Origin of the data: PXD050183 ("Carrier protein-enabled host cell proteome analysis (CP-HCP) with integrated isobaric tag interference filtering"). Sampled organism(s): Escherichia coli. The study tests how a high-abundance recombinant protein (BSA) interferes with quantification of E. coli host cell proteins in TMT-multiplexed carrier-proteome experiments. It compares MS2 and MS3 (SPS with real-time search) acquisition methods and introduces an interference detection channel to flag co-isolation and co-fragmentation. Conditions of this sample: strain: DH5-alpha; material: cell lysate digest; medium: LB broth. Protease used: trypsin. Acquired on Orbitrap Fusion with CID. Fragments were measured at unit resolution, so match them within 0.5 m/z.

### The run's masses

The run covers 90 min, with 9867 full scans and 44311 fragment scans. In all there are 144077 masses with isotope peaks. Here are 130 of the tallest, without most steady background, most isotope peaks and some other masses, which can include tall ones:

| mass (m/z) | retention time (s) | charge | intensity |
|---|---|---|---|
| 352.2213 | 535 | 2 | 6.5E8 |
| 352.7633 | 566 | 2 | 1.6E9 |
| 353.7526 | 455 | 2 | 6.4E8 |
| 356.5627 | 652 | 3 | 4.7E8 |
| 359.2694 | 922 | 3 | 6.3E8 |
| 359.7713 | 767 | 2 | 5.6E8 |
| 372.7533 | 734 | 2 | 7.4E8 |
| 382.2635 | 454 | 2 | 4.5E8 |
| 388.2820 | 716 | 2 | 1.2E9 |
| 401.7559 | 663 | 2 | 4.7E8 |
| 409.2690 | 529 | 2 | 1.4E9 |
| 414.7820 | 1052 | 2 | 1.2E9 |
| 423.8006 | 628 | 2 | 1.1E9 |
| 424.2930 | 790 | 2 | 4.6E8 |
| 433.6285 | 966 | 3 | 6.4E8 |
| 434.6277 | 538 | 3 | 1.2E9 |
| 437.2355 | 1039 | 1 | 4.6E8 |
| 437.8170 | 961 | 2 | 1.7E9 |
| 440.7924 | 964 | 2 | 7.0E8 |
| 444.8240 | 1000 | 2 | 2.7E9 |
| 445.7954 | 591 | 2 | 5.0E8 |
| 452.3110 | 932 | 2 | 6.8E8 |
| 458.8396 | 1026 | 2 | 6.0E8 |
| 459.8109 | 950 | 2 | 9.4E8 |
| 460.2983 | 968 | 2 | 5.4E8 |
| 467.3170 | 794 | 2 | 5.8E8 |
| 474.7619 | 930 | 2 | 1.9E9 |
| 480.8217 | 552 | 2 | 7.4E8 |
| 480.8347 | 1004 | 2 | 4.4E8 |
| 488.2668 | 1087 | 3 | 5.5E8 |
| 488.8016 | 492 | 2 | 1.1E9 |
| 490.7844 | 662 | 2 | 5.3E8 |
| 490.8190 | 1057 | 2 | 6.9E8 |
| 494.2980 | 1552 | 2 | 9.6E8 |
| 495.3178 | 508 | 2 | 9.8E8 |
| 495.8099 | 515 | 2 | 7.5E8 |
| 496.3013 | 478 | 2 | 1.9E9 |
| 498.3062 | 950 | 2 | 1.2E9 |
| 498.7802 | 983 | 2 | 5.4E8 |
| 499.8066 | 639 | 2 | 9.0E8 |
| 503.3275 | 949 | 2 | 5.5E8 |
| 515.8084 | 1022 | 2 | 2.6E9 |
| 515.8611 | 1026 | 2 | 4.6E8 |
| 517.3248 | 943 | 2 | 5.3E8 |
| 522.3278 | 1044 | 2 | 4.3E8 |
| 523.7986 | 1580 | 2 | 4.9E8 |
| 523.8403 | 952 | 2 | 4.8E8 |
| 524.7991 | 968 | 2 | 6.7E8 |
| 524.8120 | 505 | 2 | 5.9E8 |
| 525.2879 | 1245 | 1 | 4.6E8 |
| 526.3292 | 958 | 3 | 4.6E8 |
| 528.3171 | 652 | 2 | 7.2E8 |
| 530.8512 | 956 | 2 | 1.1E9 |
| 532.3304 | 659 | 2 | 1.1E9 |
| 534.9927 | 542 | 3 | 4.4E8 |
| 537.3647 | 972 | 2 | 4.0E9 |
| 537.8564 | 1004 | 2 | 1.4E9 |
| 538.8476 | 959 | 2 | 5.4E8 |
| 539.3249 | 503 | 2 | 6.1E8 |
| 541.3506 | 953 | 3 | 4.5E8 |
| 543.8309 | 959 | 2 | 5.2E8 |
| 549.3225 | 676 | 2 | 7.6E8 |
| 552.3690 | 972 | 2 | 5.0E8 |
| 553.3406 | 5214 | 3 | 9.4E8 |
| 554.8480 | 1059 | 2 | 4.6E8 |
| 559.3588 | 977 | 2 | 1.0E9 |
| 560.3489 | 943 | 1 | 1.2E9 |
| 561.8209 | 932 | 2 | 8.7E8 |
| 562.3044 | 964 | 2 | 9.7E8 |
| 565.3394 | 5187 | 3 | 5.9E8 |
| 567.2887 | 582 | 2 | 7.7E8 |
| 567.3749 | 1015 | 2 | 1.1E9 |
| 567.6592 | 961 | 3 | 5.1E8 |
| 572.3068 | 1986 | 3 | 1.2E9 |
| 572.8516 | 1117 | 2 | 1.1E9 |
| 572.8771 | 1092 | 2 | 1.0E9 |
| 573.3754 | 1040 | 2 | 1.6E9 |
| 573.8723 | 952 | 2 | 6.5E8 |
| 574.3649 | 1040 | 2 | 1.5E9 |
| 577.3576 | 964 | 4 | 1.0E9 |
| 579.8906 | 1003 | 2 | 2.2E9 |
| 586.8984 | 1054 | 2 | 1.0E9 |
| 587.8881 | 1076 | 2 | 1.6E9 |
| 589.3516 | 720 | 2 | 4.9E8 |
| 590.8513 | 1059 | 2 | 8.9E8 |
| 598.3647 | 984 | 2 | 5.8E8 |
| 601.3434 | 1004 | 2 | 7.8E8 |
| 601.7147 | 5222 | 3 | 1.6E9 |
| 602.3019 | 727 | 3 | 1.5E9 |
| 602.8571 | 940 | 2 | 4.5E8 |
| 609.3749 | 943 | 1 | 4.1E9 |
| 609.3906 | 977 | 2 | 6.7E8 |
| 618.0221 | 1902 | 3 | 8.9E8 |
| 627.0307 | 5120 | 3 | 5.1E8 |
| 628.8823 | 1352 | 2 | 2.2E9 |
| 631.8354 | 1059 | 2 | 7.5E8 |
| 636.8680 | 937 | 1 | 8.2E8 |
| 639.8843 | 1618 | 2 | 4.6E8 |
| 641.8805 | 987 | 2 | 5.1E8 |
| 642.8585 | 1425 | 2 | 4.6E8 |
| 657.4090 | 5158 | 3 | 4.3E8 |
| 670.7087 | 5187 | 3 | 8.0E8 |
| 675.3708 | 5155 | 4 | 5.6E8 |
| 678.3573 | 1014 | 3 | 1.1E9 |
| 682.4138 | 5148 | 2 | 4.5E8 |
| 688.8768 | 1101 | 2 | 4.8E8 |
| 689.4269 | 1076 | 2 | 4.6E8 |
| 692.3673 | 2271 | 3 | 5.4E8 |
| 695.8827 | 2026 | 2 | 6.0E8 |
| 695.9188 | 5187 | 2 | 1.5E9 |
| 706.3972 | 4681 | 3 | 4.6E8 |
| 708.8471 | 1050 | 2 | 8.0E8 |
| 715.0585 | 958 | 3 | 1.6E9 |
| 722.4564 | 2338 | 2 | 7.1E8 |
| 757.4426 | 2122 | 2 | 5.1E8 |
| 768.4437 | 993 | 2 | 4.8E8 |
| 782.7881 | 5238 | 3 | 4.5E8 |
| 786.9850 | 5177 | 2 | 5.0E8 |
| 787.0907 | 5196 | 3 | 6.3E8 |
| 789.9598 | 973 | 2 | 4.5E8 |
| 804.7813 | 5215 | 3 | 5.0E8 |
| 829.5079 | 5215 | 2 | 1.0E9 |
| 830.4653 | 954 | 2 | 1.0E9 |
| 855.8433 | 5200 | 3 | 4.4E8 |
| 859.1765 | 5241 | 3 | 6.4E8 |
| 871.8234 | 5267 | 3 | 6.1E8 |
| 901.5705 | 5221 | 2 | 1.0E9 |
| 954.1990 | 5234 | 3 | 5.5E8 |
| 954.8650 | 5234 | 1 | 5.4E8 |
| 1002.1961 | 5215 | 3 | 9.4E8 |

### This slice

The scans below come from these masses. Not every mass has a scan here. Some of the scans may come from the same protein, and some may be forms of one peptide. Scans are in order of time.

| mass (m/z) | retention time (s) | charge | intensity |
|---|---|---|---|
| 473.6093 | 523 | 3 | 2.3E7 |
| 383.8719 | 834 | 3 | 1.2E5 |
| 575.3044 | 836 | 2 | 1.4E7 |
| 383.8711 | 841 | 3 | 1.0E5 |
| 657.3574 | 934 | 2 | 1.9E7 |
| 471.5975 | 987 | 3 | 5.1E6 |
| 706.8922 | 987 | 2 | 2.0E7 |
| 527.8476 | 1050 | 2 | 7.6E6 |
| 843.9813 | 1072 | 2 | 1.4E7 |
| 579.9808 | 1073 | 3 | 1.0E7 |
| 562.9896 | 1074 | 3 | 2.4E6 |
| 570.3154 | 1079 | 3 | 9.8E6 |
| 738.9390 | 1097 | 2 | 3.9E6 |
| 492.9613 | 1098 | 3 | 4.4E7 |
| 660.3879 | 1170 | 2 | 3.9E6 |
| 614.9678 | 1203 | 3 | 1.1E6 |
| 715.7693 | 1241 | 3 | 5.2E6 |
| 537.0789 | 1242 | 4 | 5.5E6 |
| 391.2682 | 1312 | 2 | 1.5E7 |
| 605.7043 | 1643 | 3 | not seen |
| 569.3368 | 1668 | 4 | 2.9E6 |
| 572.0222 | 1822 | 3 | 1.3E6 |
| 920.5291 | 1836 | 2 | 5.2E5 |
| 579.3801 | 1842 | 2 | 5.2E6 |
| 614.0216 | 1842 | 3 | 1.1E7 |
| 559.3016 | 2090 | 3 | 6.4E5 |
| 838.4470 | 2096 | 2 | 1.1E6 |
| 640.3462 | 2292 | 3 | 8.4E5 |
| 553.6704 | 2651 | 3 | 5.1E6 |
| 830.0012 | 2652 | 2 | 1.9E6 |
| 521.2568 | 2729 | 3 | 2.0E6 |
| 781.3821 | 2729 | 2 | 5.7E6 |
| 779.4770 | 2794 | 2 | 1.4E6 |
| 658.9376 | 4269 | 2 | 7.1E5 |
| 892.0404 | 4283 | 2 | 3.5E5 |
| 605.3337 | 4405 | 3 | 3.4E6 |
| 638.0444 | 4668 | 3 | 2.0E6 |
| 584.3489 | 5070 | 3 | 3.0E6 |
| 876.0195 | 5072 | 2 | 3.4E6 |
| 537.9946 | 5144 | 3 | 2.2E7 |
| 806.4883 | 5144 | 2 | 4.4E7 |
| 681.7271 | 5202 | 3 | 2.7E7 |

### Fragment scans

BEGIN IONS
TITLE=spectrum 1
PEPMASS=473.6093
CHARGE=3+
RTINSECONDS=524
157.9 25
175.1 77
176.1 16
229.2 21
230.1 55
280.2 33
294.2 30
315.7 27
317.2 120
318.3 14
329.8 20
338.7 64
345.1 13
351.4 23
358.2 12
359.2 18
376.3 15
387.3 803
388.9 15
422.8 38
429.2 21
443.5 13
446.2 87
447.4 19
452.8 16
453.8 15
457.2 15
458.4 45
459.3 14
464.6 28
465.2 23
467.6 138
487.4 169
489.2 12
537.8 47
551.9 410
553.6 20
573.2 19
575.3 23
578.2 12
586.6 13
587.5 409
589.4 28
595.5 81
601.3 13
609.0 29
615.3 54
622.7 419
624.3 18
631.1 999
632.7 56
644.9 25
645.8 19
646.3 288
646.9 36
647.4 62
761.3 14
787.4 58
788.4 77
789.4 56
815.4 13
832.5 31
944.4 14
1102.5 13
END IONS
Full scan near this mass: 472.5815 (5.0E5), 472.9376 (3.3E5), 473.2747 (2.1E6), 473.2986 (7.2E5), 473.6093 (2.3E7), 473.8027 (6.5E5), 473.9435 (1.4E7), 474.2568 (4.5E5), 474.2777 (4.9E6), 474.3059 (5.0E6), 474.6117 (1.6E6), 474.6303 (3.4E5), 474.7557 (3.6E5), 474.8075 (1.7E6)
Best candidate: [TMT6plex]-K[TMT6plex]ADAEEAAR - 99%
Assignments:
387.3	b3++
622.7	b8++
551.9	b6++
587.5	b1 or b7++
646.3	y6
487.4	b5++
467.6	prec-H2O+++
317.2	y3
446.2	y4
175.1	y1
422.8	b4++
832.5	y8
294.2	b1++
575.3	y5
429.2	y4-NH3
229.2	y2-NH3
329.8	b2++
447.4	y4 M+1
761.3	y7

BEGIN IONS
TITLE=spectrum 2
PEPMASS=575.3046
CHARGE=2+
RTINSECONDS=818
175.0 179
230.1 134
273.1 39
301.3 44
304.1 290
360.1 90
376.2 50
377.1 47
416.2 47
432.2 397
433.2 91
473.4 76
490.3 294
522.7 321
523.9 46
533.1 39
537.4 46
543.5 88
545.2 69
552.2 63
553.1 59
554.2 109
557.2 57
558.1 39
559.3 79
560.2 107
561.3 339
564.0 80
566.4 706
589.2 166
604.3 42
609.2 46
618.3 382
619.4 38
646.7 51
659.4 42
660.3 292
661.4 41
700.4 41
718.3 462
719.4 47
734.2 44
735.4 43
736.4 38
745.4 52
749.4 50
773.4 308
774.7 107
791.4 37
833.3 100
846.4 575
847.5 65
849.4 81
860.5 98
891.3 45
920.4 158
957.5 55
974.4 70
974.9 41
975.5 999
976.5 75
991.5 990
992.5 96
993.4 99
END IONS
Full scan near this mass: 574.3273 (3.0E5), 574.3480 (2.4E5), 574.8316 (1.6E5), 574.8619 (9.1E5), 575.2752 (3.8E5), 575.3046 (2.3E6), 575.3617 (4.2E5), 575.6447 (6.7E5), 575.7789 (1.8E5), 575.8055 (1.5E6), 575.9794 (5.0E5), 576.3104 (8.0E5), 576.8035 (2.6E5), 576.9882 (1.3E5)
Best candidate: [TMT6plex]-SDEVLSDR - 99%
Assignments:
975.5	b7
566.4	prec-H2O++
718.3	y6
432.2	b2
561.3	b3
773.4	b5
490.3	y4
660.3	b4
175.0	y1
589.2	y5
833.3	y7
860.5	b6
433.2	b2 M+1
360.1	y3-NH3
976.5	b7 M+1
957.5	b7-H2O
745.4	a5
719.4	y6 M+1
700.4	y6-H2O
661.4	b4 M+1
273.1	y2-NH3

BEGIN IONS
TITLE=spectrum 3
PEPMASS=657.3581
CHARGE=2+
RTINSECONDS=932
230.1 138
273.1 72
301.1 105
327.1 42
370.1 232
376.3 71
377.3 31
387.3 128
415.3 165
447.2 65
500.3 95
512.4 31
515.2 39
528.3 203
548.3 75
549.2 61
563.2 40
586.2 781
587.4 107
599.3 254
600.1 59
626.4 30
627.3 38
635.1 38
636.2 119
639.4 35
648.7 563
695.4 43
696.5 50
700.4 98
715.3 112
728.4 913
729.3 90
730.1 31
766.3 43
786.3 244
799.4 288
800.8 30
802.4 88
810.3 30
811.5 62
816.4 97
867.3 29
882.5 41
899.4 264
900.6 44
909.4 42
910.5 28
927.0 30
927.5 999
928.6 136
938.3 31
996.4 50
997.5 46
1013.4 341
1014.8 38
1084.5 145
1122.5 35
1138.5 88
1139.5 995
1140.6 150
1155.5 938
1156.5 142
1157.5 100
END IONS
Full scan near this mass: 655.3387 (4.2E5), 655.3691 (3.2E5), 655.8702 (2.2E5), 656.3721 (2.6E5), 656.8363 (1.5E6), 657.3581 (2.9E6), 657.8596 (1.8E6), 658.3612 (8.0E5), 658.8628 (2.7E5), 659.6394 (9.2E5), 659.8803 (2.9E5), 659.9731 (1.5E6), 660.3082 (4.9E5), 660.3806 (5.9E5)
Best candidate: [TMT6plex]-ANLAEAQPDR - 99%
Assignments:
927.5	b7
1139.5	b9
728.4	b5
586.2	y5
648.7	prec-H2O++
1013.4	y9
799.4	b6
899.4	y8
599.3	b4
786.3	y7
370.1	y3-NH3
528.3	b3
415.3	b2
1140.6	b9 M+1
928.6	b7 M+1
387.3	a2
715.3	y6
587.4	y5 M+1
301.1	b1
700.4	a5
500.3	a3
729.3	b5 M+1
600.1	b4 M+1
909.4	b7-H2O
515.2	y4
1122.5	b9-NH3

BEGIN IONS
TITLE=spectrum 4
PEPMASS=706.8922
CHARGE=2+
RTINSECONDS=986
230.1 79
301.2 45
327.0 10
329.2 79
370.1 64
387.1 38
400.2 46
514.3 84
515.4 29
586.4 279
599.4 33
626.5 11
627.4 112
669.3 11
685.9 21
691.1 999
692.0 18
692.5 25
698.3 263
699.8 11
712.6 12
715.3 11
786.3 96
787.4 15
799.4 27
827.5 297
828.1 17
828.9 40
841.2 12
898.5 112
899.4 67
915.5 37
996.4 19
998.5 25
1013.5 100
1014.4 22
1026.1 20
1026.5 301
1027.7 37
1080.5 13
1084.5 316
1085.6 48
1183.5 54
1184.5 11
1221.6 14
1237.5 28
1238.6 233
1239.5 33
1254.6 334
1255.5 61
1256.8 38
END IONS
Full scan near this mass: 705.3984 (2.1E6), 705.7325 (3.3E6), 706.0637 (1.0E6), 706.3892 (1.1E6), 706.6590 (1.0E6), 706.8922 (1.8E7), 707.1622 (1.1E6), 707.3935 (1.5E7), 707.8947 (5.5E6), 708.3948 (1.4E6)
Relative to scan 3, the neutral mass is about 99.07 Da heavier. The peaks in common include scan 3's y5, y7 and y9. Shifted by that mass: scan 3's b1 to 400.2 (b2 here), b2 to 514.3 (b3 here), b3 to 627.4 (b4 here), b5 to 827.5 (b6 here), b6 to 898.5 (b7 here).
Best candidate: [TMT6plex]-VANLAEAQPDR - 99%
Assignments:
1084.5	y10
1026.5	b8
827.5	b6
586.4	y5
1238.6	b10
898.5	b7
627.4	b4
1013.5	y9
786.3	y7
514.3	b3
329.2	b1
370.1	y3-NH3
1085.6	y10 M+1
400.2	b2
301.2	a1
387.1	y3
1027.7	b8 M+1
599.4	a4
1239.5	b10 M+1
515.4	b3 M+1
799.4	a6
998.5	a8
1014.4	y9 M+1
787.4	y7 M+1
1221.6	b10-NH3

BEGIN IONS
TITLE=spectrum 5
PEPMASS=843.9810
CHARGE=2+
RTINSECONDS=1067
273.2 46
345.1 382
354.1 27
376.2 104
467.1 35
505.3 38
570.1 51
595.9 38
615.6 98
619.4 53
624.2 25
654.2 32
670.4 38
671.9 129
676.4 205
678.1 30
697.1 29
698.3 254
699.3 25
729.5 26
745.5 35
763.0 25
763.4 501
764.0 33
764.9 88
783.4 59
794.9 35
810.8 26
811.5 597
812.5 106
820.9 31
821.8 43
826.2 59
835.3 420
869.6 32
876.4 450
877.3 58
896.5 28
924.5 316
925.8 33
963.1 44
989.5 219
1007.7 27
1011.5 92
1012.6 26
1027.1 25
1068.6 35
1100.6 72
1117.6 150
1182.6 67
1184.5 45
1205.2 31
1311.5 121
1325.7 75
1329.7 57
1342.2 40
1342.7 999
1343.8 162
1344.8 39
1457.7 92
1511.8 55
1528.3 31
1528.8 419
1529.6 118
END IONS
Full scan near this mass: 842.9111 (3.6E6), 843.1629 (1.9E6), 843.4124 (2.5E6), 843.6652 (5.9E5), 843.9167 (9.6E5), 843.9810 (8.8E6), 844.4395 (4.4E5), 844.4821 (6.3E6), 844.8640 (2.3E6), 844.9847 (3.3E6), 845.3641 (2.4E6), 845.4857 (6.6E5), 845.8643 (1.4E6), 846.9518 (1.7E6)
Best candidate: [TMT6plex]-DPQQIISGNEK[TMT6plex] - 99%
Assignments:
1342.7	y10
811.5	b5
763.4	y5
876.4	y6
835.3	prec-H2O++
345.1	b1
924.5	b6
698.3	b4
989.5	y7
676.4	y4
1343.8	y10 M+1
1117.6	y8
671.9	y10++
1311.5	b10
812.5	b5 M+1
376.2	y1
1011.5	b7
1325.7	y10-NH3
1100.6	y8-NH3
1182.6	b9
783.4	a5
877.3	y6 M+1
619.4	y3
505.3	y2
670.4	a4
1068.6	b8
745.5	y5-H2O
896.5	a6
1012.6	b7 M+1
699.3	b4 M+1

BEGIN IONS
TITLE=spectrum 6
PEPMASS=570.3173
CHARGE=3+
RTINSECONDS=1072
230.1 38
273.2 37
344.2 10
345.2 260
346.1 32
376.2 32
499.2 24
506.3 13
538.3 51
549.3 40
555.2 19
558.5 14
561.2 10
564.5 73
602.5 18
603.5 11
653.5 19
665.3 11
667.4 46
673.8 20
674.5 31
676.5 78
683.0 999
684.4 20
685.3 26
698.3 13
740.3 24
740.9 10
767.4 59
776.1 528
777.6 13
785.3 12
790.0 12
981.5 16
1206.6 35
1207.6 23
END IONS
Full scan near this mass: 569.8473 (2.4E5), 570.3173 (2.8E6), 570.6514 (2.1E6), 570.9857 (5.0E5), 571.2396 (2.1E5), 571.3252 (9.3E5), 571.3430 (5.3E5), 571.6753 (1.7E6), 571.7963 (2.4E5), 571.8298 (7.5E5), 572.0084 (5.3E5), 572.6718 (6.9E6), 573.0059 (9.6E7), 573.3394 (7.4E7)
Best candidate: [TMT6plex]-DPQQIISGNEK[TMT6plex] with a sodium ion in place of a proton (+21.982 Da); the site is not settled - 35%
Assignments:
683.0	y10++
345.2	b1
564.5	prec-H2O+++
767.4	y5-H2O
667.4	b10++
376.2	y1
673.8	y10-H2O++
785.3	y5

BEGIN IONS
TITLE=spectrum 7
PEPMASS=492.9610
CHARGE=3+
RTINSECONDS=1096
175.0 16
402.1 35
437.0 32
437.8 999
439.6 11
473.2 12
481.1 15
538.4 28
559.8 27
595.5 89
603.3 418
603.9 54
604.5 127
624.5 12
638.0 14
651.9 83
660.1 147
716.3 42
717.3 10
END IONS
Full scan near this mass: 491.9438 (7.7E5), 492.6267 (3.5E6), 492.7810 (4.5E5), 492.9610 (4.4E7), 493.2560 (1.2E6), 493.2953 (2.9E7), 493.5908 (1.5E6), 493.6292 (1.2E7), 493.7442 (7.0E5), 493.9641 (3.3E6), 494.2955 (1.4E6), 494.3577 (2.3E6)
Best candidate: [TMT6plex]-GDK[TMT6plex]DPFALR - 99%
Assignments:
437.8	b4++
603.3	y5
595.5	b7++
651.9	b8++
402.1	b2
538.4	y7++
559.8	b6++

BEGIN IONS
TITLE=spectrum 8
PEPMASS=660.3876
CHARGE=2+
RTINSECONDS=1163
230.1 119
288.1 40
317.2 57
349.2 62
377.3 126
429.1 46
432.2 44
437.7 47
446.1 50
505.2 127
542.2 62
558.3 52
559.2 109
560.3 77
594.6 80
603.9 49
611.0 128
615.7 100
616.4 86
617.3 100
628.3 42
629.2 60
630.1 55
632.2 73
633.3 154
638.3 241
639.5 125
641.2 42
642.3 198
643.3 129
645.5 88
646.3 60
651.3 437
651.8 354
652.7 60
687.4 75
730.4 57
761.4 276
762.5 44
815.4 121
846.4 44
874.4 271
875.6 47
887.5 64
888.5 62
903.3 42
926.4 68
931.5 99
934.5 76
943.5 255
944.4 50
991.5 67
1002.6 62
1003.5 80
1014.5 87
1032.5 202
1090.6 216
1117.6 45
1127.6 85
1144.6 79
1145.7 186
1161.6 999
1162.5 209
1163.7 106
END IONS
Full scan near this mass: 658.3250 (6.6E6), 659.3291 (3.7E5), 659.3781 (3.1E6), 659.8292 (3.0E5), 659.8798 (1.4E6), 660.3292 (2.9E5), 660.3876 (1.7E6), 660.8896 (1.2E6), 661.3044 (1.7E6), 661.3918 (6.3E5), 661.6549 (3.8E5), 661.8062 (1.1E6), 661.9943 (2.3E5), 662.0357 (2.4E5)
Best candidate: [TMT6plex]-FQQQLGTLR - 99%
Assignments:
651.3	prec-H2O++
761.4	b4
874.4	b5
943.5	y8
1032.5	b7
1145.7	b8
633.3	b3
505.2	b2
377.3	b1
815.4	y7
559.2	y5
931.5	b6
1014.5	b7-H2O
616.4	b3-NH3
1127.6	b8-H2O
687.4	y6
926.4	y8-NH3
542.2	y5-NH3
349.2	a1
446.1	y4
944.4	y8 M+1
875.6	b5 M+1
429.1	y4-NH3
1117.6	a8
762.5	b4 M+1
288.1	y2

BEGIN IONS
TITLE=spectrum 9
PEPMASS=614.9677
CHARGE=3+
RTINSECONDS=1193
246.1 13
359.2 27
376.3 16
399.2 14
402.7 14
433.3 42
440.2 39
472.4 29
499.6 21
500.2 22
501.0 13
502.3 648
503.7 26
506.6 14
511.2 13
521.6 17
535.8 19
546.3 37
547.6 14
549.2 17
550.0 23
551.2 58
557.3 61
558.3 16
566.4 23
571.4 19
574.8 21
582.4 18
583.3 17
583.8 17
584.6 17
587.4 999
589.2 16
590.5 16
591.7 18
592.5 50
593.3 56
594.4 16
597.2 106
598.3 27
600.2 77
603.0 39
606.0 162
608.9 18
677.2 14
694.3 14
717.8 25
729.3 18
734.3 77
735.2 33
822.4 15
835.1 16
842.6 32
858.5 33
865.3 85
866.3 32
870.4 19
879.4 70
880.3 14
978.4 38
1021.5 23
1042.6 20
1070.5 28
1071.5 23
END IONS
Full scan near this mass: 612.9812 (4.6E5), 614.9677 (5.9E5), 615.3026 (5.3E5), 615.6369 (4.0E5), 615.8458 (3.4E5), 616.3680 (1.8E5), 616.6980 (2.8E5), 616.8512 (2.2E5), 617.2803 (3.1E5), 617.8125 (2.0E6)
Best candidate: [TMT6plex]-FTDTQGVMGMHYAR - 99%
Assignments:
502.3	y9-H2O++
865.3	y7
879.4	b6
593.3	b3
433.3	y7++
978.4	b7
546.3	y4
866.3	y7 M+1
717.8	b11++
1021.5	y9
574.8	b9-H2O++
594.4	b3 M+1
880.3	b6 M+1

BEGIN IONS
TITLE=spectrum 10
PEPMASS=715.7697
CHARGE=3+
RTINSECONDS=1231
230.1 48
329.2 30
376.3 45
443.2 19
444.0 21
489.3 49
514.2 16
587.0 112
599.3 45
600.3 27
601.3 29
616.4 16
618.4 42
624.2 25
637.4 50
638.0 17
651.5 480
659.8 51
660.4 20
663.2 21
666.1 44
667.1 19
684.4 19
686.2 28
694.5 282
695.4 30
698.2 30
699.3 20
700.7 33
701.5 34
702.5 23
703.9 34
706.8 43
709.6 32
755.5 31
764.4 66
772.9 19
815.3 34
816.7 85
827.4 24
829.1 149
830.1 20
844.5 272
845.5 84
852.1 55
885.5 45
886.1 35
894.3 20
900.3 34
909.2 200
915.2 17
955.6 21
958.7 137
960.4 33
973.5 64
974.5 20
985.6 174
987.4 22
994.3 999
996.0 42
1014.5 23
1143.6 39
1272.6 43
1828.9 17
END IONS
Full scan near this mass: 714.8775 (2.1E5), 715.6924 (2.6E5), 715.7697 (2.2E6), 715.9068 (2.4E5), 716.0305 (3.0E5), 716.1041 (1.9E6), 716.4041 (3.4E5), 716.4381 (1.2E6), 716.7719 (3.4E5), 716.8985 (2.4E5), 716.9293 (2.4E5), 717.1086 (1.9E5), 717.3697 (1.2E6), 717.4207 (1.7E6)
Best candidate: [TMT6plex]-VNASTLK[TMT6plex]EPEEIK[TMT6plex] - 99%
Assignments:
651.5	b8++
844.5	y5
909.2	y12++
829.1	b11++
587.0	b7++
816.7	y10++
845.5	y5 M+1
973.5	y6
852.1	y11++
489.3	y2
376.3	y1
885.5	b12++
666.1	y7++
618.4	y3
815.3	b6
755.5	b10-H2O++
329.2	b1
827.4	y5-NH3
955.6	y6-H2O
974.5	y6 M+1
443.2	b2
514.2	b3

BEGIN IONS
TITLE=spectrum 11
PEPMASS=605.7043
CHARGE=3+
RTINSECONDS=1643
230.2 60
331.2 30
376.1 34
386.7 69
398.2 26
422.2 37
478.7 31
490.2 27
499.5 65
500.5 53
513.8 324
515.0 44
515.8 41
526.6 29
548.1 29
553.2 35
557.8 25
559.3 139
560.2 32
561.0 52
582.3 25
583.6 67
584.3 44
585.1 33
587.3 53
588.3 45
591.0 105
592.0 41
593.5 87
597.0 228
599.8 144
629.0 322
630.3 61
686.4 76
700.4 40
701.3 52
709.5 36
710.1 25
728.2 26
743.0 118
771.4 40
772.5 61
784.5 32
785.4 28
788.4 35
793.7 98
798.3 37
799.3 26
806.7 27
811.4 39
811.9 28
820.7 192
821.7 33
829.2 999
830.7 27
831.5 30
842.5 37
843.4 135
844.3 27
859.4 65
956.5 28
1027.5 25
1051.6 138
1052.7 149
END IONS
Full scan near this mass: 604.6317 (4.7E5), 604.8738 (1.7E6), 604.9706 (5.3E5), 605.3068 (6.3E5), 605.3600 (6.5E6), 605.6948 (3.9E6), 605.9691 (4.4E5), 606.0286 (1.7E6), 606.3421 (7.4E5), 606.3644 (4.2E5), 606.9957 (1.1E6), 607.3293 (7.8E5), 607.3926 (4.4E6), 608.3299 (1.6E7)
Best candidate: [TMT6plex]-TLDAAAALAAANK[TMT6plex]R - 99%
Assignments:
629.0	y11++
820.7	b13++
599.8	prec-H2O+++
559.3	b3
843.4	b7
743.0	y13++
593.5	y10++
686.4	y12++
859.4	y6
772.5	b6
630.3	b4
701.3	b5
771.4	y5-NH3
842.5	y6-NH3
422.2	b7++
788.4	y5
560.2	b3 M+1
331.2	b1
956.5	b8
844.3	b7 M+1
1027.5	b9
557.8	y9++

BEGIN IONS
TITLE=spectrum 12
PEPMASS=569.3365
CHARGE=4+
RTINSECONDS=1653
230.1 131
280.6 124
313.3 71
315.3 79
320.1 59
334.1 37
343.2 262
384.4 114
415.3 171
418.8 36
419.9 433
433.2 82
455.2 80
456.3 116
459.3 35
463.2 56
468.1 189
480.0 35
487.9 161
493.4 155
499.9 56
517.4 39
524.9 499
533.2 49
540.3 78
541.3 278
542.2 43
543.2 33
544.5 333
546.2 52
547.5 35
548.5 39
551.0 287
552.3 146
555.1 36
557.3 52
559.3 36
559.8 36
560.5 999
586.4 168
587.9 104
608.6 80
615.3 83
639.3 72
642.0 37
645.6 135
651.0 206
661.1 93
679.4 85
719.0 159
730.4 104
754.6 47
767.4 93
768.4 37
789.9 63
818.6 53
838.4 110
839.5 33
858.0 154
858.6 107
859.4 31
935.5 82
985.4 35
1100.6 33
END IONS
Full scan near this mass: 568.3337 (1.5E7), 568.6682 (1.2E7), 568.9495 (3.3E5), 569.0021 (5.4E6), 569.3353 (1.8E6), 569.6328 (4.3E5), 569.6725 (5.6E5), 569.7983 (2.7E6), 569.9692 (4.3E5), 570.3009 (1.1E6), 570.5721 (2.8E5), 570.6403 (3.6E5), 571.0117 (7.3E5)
Best candidate: [TMT6plex]-GPAIAQAFDAEGK[TMT6plex]PSK[TMT6plex] - 99%
Assignments:
560.5	y3
419.9	b7++
551.0	b9++
651.0	b11++
586.4	b10++
487.9	y5++
719.0	y9++
493.4	b8++
858.0	b13++
645.6	y8++
384.4	b2
838.4	b7
587.9	y7++
767.4	b6
679.4	b12++
455.2	b3
818.6	y11++
754.6	y10++
768.4	b6 M+1
642.0	b11-H2O++
1100.6	b9
839.5	b7 M+1

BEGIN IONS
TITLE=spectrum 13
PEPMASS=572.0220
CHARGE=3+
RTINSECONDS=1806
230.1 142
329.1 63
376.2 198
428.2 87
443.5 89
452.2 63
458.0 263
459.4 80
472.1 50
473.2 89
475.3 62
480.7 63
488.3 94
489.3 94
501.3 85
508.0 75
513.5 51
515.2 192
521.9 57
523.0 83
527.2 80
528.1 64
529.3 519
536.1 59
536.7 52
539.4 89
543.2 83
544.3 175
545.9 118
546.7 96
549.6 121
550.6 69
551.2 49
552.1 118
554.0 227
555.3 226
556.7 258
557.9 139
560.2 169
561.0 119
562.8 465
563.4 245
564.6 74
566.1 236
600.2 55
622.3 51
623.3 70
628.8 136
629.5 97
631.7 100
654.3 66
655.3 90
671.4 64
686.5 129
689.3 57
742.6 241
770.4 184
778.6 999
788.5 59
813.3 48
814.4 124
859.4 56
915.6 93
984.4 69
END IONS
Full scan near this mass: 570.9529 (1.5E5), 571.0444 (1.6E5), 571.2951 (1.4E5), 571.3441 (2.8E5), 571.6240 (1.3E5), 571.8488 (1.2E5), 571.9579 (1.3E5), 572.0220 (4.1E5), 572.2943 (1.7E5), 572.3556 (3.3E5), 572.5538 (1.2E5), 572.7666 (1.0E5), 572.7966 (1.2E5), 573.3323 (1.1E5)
Against scan 11, this peptide measures about 101.05 Da lighter. Recurring here: scan 11's y5, y6, y11++ and y12++. Moved by the same mass: that scan's b4 to 529.3 (b3 here), b5 to 600.2 (b4 here), b6 to 671.4 (b5 here), b7 to 742.6 (b6 here).
Best candidate: [TMT6plex]-LDAAAALAAANK[TMT6plex]R - 99%
Assignments:
529.3	b3
742.6	b6
566.1	prec-H2O+++
770.4	b12++ or y5-H2O
628.8	y11++
686.5	y12++
428.2	b7++
501.3	a3
671.4	b5
788.5	y5
859.4	y6
600.2	b4

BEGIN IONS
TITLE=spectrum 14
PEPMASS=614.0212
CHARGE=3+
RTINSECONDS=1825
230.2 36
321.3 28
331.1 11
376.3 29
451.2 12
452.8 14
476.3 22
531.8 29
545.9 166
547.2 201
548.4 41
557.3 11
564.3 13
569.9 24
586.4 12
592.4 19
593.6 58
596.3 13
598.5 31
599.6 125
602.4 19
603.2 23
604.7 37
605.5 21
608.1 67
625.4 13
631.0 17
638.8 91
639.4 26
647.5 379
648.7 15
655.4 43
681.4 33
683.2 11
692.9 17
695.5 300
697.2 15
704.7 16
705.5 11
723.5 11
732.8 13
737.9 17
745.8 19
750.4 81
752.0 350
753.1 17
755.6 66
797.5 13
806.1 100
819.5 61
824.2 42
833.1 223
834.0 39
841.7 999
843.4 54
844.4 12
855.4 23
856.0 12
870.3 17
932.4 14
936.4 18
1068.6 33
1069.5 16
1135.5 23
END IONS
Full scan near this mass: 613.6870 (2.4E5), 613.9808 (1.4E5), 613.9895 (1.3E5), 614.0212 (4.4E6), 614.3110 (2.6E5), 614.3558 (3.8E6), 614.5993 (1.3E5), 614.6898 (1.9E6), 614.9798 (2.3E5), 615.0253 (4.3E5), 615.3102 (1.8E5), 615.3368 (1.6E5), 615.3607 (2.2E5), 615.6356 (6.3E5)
Best candidate: [TMT6plex]-TTDK[TMT6plex]GEWLLYR - 99%
Assignments:
647.5	y8++
752.0	b9++
695.5	b8++
547.2	b3
545.9	b6++
750.4	y5
608.1	prec-H2O+++
755.6	y10++
548.4	b3 M+1

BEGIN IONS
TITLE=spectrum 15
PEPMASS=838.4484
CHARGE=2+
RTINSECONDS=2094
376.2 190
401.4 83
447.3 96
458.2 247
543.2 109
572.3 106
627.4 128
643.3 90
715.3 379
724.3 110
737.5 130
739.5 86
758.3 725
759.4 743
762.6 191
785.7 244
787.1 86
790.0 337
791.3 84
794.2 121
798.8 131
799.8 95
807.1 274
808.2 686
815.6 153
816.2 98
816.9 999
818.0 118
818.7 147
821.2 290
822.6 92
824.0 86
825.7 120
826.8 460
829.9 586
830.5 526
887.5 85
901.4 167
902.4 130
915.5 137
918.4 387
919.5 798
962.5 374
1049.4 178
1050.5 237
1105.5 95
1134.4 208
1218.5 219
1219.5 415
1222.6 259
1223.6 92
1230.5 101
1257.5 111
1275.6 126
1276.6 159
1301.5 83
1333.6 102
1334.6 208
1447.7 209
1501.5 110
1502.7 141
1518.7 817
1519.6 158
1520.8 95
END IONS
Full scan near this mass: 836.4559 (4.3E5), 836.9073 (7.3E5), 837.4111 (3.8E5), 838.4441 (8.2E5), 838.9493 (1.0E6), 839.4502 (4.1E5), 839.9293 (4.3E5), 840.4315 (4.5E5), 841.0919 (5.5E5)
Best candidate: [TMT6plex]-IDNADQYPEILR - 99%
Assignments:
758.3	b5
918.4	y7
458.2	b2
1218.5	y10
1049.4	b7
901.4	y7-NH3
627.4	y5
1275.6	b9
1257.5	b9-H2O
1501.5	b11
572.3	b3
1333.6	y11
643.3	b4

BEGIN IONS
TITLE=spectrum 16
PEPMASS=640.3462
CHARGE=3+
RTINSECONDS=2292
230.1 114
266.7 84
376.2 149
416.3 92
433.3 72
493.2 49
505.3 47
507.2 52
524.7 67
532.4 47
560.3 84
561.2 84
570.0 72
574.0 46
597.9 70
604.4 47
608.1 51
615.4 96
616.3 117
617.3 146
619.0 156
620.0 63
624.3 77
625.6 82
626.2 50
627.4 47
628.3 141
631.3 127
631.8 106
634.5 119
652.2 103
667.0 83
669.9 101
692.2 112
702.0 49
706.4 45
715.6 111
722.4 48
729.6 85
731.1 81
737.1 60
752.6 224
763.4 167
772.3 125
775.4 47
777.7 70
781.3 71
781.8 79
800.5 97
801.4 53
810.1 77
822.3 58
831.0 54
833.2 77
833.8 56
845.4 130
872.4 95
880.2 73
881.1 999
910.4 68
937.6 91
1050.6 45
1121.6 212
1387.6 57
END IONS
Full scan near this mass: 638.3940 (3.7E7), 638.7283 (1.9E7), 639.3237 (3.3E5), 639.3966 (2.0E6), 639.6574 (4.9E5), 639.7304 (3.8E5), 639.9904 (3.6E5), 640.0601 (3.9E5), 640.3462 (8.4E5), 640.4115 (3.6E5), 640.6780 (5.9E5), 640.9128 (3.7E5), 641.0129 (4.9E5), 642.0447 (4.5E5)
Best candidate: [TMT6plex]-ADAEFFFNTDRK[TMT6plex] - 99%
Assignments:
752.6	y10++
763.4	b5
376.2	y1
845.4	y5-NH3
772.3	b11++
634.5	prec-H2O+++
616.3	b4
652.2	y8++
416.3	b2
266.7	y2++
810.1	y11++
910.4	b6
1387.6	b10
505.3	y6++
532.4	y2

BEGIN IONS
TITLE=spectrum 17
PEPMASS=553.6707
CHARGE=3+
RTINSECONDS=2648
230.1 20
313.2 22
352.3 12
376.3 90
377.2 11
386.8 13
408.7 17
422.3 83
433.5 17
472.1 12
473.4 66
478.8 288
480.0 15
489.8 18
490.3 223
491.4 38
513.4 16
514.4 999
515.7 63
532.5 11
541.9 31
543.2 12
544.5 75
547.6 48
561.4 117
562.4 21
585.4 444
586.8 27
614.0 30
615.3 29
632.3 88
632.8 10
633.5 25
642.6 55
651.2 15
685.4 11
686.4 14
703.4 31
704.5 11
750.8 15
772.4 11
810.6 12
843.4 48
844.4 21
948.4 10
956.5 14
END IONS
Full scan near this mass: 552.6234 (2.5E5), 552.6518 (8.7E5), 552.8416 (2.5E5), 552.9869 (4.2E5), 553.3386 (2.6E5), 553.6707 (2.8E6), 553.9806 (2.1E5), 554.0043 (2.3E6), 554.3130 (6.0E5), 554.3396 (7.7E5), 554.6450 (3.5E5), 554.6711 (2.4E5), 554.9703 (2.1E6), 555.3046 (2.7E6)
Compared with scan 11, this peptide measures about 156.10 Da lighter. Shared peaks include scan 11's b6, b7 and b7++. Shifted by that mass: scan 11's y5 to 632.3 (y4 here), y6 to 703.4 (y5 here).
Best candidate: [TMT6plex]-TLDAAAALAAANK[TMT6plex] - 99%
Assignments:
514.4	b9++
585.4	b11++
478.8	b8++
490.3	y2
561.4	y3
376.3	y1
632.3	y4
422.3	b7++
642.6	b12++
843.4	b7
491.4	y2 M+1
703.4	y5
615.3	y4-NH3
844.4	b7 M+1
562.4	y3 M+1
377.2	y1 M+1
772.4	b6
704.5	y5 M+1

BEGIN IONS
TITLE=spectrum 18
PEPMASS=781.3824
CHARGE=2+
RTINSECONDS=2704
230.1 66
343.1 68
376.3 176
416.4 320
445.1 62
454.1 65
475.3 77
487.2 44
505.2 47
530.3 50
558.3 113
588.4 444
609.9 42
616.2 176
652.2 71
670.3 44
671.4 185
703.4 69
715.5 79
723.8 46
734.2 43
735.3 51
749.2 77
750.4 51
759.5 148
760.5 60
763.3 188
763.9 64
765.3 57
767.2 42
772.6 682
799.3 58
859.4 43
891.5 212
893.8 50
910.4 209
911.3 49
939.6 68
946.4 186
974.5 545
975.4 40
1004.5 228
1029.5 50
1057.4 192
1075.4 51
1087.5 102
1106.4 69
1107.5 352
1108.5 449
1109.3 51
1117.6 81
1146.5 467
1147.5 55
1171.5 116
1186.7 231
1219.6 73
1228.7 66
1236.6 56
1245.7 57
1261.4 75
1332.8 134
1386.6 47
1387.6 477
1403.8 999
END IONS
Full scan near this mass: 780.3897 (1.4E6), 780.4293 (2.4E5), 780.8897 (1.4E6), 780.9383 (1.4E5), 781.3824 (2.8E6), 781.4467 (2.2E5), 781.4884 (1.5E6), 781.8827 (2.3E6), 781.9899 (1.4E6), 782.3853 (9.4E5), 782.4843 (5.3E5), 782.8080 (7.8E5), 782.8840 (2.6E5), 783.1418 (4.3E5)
Against scan 16, the neutral mass is about 357.27 Da lighter. Recurring here: that scan's b4, b5, b6 and b10.
Best candidate: [TMT6plex]-ADAEFFFNTDR - 99%
Assignments:
772.6	prec-H2O++
1387.6	b10
1146.5	y9
588.4	a4
910.4	b6
1057.4	b7
763.3	b5
946.4	y7
616.2	b4
1171.5	b8
1261.4	y10
652.2	y5
799.3	y6
1147.5	y9 M+1
735.3	a5
1075.4	y8
1029.5	a7
911.3	b6 M+1
505.2	y4
487.2	b3

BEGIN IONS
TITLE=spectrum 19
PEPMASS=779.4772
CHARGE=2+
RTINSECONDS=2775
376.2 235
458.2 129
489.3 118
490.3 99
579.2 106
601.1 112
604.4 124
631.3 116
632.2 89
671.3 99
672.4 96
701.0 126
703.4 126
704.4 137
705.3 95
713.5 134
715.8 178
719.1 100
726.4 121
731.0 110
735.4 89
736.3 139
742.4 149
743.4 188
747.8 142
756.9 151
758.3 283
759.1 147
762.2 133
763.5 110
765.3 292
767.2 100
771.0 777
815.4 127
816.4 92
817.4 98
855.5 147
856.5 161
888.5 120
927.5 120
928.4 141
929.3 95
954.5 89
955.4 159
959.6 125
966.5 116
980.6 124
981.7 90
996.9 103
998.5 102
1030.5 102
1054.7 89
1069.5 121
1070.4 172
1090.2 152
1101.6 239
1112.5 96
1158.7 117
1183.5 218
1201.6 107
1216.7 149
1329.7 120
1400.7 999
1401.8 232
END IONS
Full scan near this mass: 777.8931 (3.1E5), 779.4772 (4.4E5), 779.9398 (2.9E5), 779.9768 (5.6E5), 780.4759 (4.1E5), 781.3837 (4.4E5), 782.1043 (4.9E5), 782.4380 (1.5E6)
Against scan 17, the neutral mass is about 101.05 Da lighter. The peaks in common include that scan's y1 and y5. Shifted by that mass: that scan's b6 to 671.3 (b5 here), b7 to 742.4 (b6 here).
Best candidate: [TMT6plex]-LDAAAALAAANK[TMT6plex] - 85%
Assignments:
376.2	y1
742.4	b6
855.5	b7
458.2	b2
703.4	y5
671.3	b5

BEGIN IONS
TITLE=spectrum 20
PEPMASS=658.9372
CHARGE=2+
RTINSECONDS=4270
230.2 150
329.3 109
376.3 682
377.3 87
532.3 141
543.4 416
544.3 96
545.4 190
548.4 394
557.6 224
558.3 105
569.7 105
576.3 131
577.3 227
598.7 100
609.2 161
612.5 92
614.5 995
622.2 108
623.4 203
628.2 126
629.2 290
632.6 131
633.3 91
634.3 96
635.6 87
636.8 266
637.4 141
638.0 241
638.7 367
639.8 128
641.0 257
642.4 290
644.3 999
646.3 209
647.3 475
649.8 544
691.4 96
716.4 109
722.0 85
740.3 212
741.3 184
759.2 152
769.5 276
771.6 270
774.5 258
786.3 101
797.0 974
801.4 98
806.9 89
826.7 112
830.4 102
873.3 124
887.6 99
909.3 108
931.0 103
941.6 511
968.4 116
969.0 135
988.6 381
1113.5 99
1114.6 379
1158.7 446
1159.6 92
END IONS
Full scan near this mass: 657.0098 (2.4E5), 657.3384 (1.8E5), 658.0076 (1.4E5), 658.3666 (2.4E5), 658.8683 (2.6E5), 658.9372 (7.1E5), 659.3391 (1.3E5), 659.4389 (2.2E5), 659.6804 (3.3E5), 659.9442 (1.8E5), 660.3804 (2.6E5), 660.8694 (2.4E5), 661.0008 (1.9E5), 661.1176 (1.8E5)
Best candidate: [TMT6plex]-VTLLLGDK[TMT6plex] - 99%
Assignments:
376.3	y1
649.8	prec-H2O++
941.6	b7
543.4	b3
548.4	y3
988.6	y7
769.5	b5
774.5	y5
826.7	b6
329.3	b1
887.6	y6
544.3	b3 M+1
377.3	y1 M+1

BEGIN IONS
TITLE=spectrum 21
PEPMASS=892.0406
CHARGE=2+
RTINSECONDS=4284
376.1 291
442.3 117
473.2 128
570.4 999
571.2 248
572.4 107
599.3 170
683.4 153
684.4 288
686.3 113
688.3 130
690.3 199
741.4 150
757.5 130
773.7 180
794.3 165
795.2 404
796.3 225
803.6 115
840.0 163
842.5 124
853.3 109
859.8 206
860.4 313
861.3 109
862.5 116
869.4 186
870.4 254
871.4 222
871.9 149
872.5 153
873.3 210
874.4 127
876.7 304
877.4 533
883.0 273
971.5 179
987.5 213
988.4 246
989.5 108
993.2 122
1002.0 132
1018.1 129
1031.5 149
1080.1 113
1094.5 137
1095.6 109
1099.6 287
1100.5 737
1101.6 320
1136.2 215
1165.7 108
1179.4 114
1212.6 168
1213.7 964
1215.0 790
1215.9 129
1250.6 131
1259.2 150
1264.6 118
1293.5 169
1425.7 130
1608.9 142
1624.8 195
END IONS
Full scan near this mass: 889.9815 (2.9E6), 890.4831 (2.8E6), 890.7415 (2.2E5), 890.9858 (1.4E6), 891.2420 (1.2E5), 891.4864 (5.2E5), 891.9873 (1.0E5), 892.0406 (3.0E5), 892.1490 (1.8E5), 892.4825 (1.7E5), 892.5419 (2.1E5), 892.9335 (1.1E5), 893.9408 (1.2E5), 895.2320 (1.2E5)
Best candidate: [TMT6plex]-LVEIGTEELPPK[TMT6plex] - 99%
Assignments:
570.4	y3
1213.7	b9
1100.5	b8
1101.6	b8 M+1
376.1	y1
684.4	b4
1099.6	y8
883.0	prec-H2O++
971.5	b7
1212.6	y9
683.4	y4
741.4	b5
473.2	y2
842.5	b6
442.3	b2

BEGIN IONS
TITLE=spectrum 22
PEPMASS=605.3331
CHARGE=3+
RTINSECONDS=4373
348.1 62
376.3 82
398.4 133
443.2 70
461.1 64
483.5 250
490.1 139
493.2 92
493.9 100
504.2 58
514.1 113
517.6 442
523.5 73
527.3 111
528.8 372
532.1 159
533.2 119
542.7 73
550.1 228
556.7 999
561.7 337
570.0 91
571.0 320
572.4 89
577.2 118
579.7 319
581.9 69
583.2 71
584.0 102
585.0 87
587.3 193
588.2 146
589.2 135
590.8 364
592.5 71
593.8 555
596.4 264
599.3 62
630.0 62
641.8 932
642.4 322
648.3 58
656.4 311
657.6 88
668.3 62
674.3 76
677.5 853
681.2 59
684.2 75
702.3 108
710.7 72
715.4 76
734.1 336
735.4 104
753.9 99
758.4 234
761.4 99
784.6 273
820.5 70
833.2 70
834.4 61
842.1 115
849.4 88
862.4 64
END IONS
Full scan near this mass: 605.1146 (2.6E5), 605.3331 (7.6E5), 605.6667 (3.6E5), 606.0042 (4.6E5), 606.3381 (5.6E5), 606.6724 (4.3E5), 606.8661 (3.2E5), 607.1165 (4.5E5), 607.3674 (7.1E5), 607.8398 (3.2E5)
Best candidate: MDTLAGIFGIGQHPK[TMT6plex] - 99%
Assignments:
556.7	y8++
641.8	y10++
677.5	y11++
593.8	b12-H2O++
561.7	y14+++
734.1	y12++
784.6	y13++
483.5	y7++
532.1	b5
398.4	y5++
842.1	y14++
514.1	b5-H2O
702.3	b7
849.4	b8
376.3	y1
443.2	b4-H2O
461.1	b4
348.1	b3

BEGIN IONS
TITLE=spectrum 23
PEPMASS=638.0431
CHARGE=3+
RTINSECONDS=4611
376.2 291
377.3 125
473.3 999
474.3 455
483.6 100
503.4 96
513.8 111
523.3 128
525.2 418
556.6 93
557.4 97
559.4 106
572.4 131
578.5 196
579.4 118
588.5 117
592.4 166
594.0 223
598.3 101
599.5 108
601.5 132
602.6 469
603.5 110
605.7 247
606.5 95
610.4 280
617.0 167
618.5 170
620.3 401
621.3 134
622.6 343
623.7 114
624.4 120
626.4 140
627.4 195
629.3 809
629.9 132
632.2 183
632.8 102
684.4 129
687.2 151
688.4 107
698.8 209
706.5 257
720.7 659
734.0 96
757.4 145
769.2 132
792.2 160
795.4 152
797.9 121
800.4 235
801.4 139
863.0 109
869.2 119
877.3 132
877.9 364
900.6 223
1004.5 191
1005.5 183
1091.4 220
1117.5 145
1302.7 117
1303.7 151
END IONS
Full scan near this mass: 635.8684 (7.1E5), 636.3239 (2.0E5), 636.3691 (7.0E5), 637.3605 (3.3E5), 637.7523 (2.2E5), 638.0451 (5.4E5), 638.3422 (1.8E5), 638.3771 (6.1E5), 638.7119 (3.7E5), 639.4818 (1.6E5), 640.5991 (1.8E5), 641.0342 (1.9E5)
Against scan 22, this peptide measures about 98.13 Da heavier. Recurring here: that scan's y1, y7++ and y12++. Shifted by that mass: that scan's b7 to 800.4 (b6 here).
Best candidate: [TMT6plex]-DTLAGIFGIGQHPK[TMT6plex] - 99%
Assignments:
473.3	y2
720.7	b12++
376.2	y1
610.4	y3
800.4	b6
1004.5	b8
632.2	prec-H2O+++
592.4	y3-H2O
795.4	y5
687.2	b5
1117.5	b9
801.4	b6 M+1
769.2	b13++
1302.7	b11
559.4	b3 or b9++
483.6	y7++
734.0	y12++

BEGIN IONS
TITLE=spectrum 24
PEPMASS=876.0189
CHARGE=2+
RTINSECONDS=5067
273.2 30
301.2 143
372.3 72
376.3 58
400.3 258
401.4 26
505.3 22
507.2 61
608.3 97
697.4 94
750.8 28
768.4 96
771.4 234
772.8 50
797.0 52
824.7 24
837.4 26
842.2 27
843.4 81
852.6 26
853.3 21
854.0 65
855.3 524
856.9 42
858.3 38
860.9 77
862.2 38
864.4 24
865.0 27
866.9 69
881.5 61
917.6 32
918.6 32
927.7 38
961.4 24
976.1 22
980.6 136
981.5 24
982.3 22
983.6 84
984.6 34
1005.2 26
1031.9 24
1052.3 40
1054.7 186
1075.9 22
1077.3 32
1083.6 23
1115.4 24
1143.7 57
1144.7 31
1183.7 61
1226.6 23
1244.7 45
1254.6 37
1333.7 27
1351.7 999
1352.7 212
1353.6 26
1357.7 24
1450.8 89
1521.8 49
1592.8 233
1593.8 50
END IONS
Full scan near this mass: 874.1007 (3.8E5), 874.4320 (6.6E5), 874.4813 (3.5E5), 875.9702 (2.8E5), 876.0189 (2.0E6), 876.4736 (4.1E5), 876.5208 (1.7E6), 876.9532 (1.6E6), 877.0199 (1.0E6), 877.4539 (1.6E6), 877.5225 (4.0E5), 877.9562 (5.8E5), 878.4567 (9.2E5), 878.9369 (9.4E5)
Best candidate: [TMT6plex]-AVPAEALVYTMK[TMT6plex] - 99%
Assignments:
1351.7	y10
400.3	b2
771.4	y4
1352.7	y10 M+1
1054.7	y7
301.2	b1
980.6	b8
608.3	y3
768.4	b6
697.4	b5
1450.8	y11
983.6	y6
372.3	a2
507.2	y2
881.5	b7
1183.7	y8
376.3	y1
1143.7	b9
1244.7	b10
1254.6	y9
984.6	y6 M+1
1144.7	b9 M+1
273.2	a1
1333.7	y10-H2O
401.4	b2 M+1
981.5	b8 M+1
1357.7	b11-H2O
1226.6	b10-H2O

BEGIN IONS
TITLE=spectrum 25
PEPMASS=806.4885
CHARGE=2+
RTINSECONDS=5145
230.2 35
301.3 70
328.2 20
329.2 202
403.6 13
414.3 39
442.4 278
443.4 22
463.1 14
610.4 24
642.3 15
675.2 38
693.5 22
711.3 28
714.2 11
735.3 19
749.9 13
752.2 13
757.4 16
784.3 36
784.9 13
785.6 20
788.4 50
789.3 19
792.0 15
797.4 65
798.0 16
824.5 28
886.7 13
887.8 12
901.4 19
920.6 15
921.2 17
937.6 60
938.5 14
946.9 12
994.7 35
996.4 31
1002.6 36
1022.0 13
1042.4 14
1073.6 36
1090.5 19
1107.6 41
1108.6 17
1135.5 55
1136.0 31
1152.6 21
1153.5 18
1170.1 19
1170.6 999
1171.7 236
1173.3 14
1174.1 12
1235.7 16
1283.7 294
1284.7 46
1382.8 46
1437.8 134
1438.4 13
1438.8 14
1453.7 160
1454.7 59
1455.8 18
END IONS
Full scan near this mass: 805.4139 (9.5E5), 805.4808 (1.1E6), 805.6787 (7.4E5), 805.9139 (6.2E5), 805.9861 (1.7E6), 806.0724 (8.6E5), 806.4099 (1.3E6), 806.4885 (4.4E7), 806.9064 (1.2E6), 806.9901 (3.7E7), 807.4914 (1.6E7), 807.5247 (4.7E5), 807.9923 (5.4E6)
Best candidate: [TMT6plex]-VIPATILGIQSDR - 99%
Assignments:
1170.6	y11
1283.7	y12
442.4	b2
1171.7	y11 M+1
329.2	b1
1437.8	b12
301.3	a1
797.4	prec-H2O++
937.6	b7
788.4	y7
1284.7	y12 M+1
1107.6	b9
414.3	a2
675.2	y6
1002.6	y9
1073.6	y10
994.7	b8
711.3	b5
824.5	b6
610.4	b4
693.5	b5-H2O
443.4	b2 M+1
1152.6	y11-H2O
789.3	y7 M+1
1108.6	b9 M+1
1235.7	b10
938.5	b7 M+1

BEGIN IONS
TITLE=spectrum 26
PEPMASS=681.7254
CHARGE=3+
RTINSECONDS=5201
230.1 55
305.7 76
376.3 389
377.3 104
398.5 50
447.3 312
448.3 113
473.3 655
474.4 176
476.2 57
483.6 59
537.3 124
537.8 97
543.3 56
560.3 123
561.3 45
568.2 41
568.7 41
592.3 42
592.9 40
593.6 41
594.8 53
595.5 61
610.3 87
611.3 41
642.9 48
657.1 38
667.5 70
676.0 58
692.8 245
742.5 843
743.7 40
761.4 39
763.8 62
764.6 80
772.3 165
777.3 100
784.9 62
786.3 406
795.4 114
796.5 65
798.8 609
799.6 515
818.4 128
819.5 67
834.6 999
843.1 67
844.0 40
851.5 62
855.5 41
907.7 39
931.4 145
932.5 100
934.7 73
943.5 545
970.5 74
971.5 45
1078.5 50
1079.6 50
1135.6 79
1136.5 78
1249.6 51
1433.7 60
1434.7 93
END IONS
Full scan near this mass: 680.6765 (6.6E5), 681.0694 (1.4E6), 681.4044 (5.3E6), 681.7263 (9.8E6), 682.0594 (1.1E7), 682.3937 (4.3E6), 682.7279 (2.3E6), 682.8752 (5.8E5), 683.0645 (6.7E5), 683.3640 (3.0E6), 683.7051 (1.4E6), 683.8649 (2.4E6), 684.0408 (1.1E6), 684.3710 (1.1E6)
Against scan 22, the neutral mass is about 229.18 Da heavier. Shared peaks include scan 22's y1. Moved by the same mass: that scan's b5 to 761.4, b7 to 931.4, b8 to 1078.5.
Best candidate: [TMT6plex]-MDTLAGIFGIGQHPK[TMT6plex] - 99%
Assignments:
834.6	b14++
473.3	y2
786.3	b13++
376.3	y1
474.4	y2 M+1
931.4	b7
818.4	b6
795.4	y5
377.3	y1 M+1
932.5	b7 M+1
610.3	y3
1135.6	b9
305.7	y3++
819.5	b6 M+1
796.5	y5 M+1
1433.7	b12
476.2	b2
1078.5	b8
592.3	y3-H2O
568.2	b9++
611.3	y3 M+1
761.4	b5

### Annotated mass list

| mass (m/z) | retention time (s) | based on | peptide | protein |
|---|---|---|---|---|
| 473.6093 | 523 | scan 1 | [TMT6plex]-K[TMT6plex]ADAEEAAR | glyS |
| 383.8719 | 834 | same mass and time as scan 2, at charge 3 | [TMT6plex]-SDEVLSDR | glyS |
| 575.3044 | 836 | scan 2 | [TMT6plex]-SDEVLSDR | glyS |
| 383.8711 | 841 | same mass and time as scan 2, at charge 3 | [TMT6plex]-SDEVLSDR | glyS |
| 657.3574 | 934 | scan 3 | [TMT6plex]-ANLAEAQPDR | glyS |
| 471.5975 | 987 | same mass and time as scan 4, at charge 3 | [TMT6plex]-VANLAEAQPDR | glyS |
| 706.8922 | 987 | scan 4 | [TMT6plex]-VANLAEAQPDR | glyS |
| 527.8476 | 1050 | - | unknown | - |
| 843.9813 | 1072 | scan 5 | [TMT6plex]-DPQQIISGNEK[TMT6plex] | glyS |
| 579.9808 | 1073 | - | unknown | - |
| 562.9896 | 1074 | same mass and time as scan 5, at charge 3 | [TMT6plex]-DPQQIISGNEK[TMT6plex] | glyS |
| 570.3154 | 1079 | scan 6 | [TMT6plex]-DPQQIISGNEK[TMT6plex] plus a sodium ion in place of a proton (+21.982 Da), site not determined (only a guess) | glyS, if the peptide is right |
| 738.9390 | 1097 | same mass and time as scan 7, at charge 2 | [TMT6plex]-GDK[TMT6plex]DPFALR | glyS |
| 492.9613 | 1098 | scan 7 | [TMT6plex]-GDK[TMT6plex]DPFALR | glyS |
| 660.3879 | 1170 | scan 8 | [TMT6plex]-FQQQLGTLR | glyS |
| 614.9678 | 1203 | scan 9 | [TMT6plex]-FTDTQGVMGMHYAR | glyS |
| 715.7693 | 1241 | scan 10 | [TMT6plex]-VNASTLK[TMT6plex]EPEEIK[TMT6plex] | glyS |
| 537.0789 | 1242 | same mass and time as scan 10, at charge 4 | [TMT6plex]-VNASTLK[TMT6plex]EPEEIK[TMT6plex] | glyS |
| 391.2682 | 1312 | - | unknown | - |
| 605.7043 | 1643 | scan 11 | [TMT6plex]-TLDAAAALAAANK[TMT6plex]R | glyS |
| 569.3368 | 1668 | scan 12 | [TMT6plex]-GPAIAQAFDAEGK[TMT6plex]PSK[TMT6plex] | glyS |
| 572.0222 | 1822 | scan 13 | [TMT6plex]-LDAAAALAAANK[TMT6plex]R | glyS |
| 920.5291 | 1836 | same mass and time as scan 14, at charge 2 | [TMT6plex]-TTDK[TMT6plex]GEWLLYR | glyS |
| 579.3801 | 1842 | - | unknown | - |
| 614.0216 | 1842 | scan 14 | [TMT6plex]-TTDK[TMT6plex]GEWLLYR | glyS |
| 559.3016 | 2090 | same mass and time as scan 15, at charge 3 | [TMT6plex]-IDNADQYPEILR | glyS |
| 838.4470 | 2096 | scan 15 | [TMT6plex]-IDNADQYPEILR | glyS |
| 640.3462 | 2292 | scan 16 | [TMT6plex]-ADAEFFFNTDRK[TMT6plex] | glyS |
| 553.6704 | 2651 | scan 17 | [TMT6plex]-TLDAAAALAAANK[TMT6plex] | glyS |
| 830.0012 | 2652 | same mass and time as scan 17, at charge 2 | [TMT6plex]-TLDAAAALAAANK[TMT6plex] | glyS |
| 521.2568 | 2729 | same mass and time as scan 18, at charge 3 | [TMT6plex]-ADAEFFFNTDR | glyS |
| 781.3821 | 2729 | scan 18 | [TMT6plex]-ADAEFFFNTDR | glyS |
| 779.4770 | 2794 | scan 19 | [TMT6plex]-LDAAAALAAANK[TMT6plex] | glyS |
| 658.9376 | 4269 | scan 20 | [TMT6plex]-VTLLLGDK[TMT6plex] | glyS |
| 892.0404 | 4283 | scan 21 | [TMT6plex]-LVEIGTEELPPK[TMT6plex] | glyS |
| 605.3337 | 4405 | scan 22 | MDTLAGIFGIGQHPK[TMT6plex] | glyS |
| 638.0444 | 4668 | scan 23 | [TMT6plex]-DTLAGIFGIGQHPK[TMT6plex] | glyS |
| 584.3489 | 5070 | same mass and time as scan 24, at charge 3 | [TMT6plex]-AVPAEALVYTMK[TMT6plex] | glyS |
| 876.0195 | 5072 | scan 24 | [TMT6plex]-AVPAEALVYTMK[TMT6plex] | glyS |
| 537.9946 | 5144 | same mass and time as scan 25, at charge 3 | [TMT6plex]-VIPATILGIQSDR | glyS |
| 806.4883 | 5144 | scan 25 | [TMT6plex]-VIPATILGIQSDR | glyS |
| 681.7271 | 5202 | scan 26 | [TMT6plex]-MDTLAGIFGIGQHPK[TMT6plex] | glyS |

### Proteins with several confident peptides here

- Scans 1, 2, 3, 4, 5, 7, 8, 9, 10, 11, 12, 13, 14, 15, 16, 17, 18, 19, 20, 21, 22, 23, 24, 25 and 26: 24 peptides of Glycine--tRNA ligase beta subunit (glyS, P00961). These scans cover residues 7-18, 58-68, 74-89, 109-119, 164-184, 199-210, 227-235, 271-282, 311-321, 328-339, 354-362, 405-418, 458-481, 572-585 and 593-613 of its 689 residues. Scan 6 may belong here too.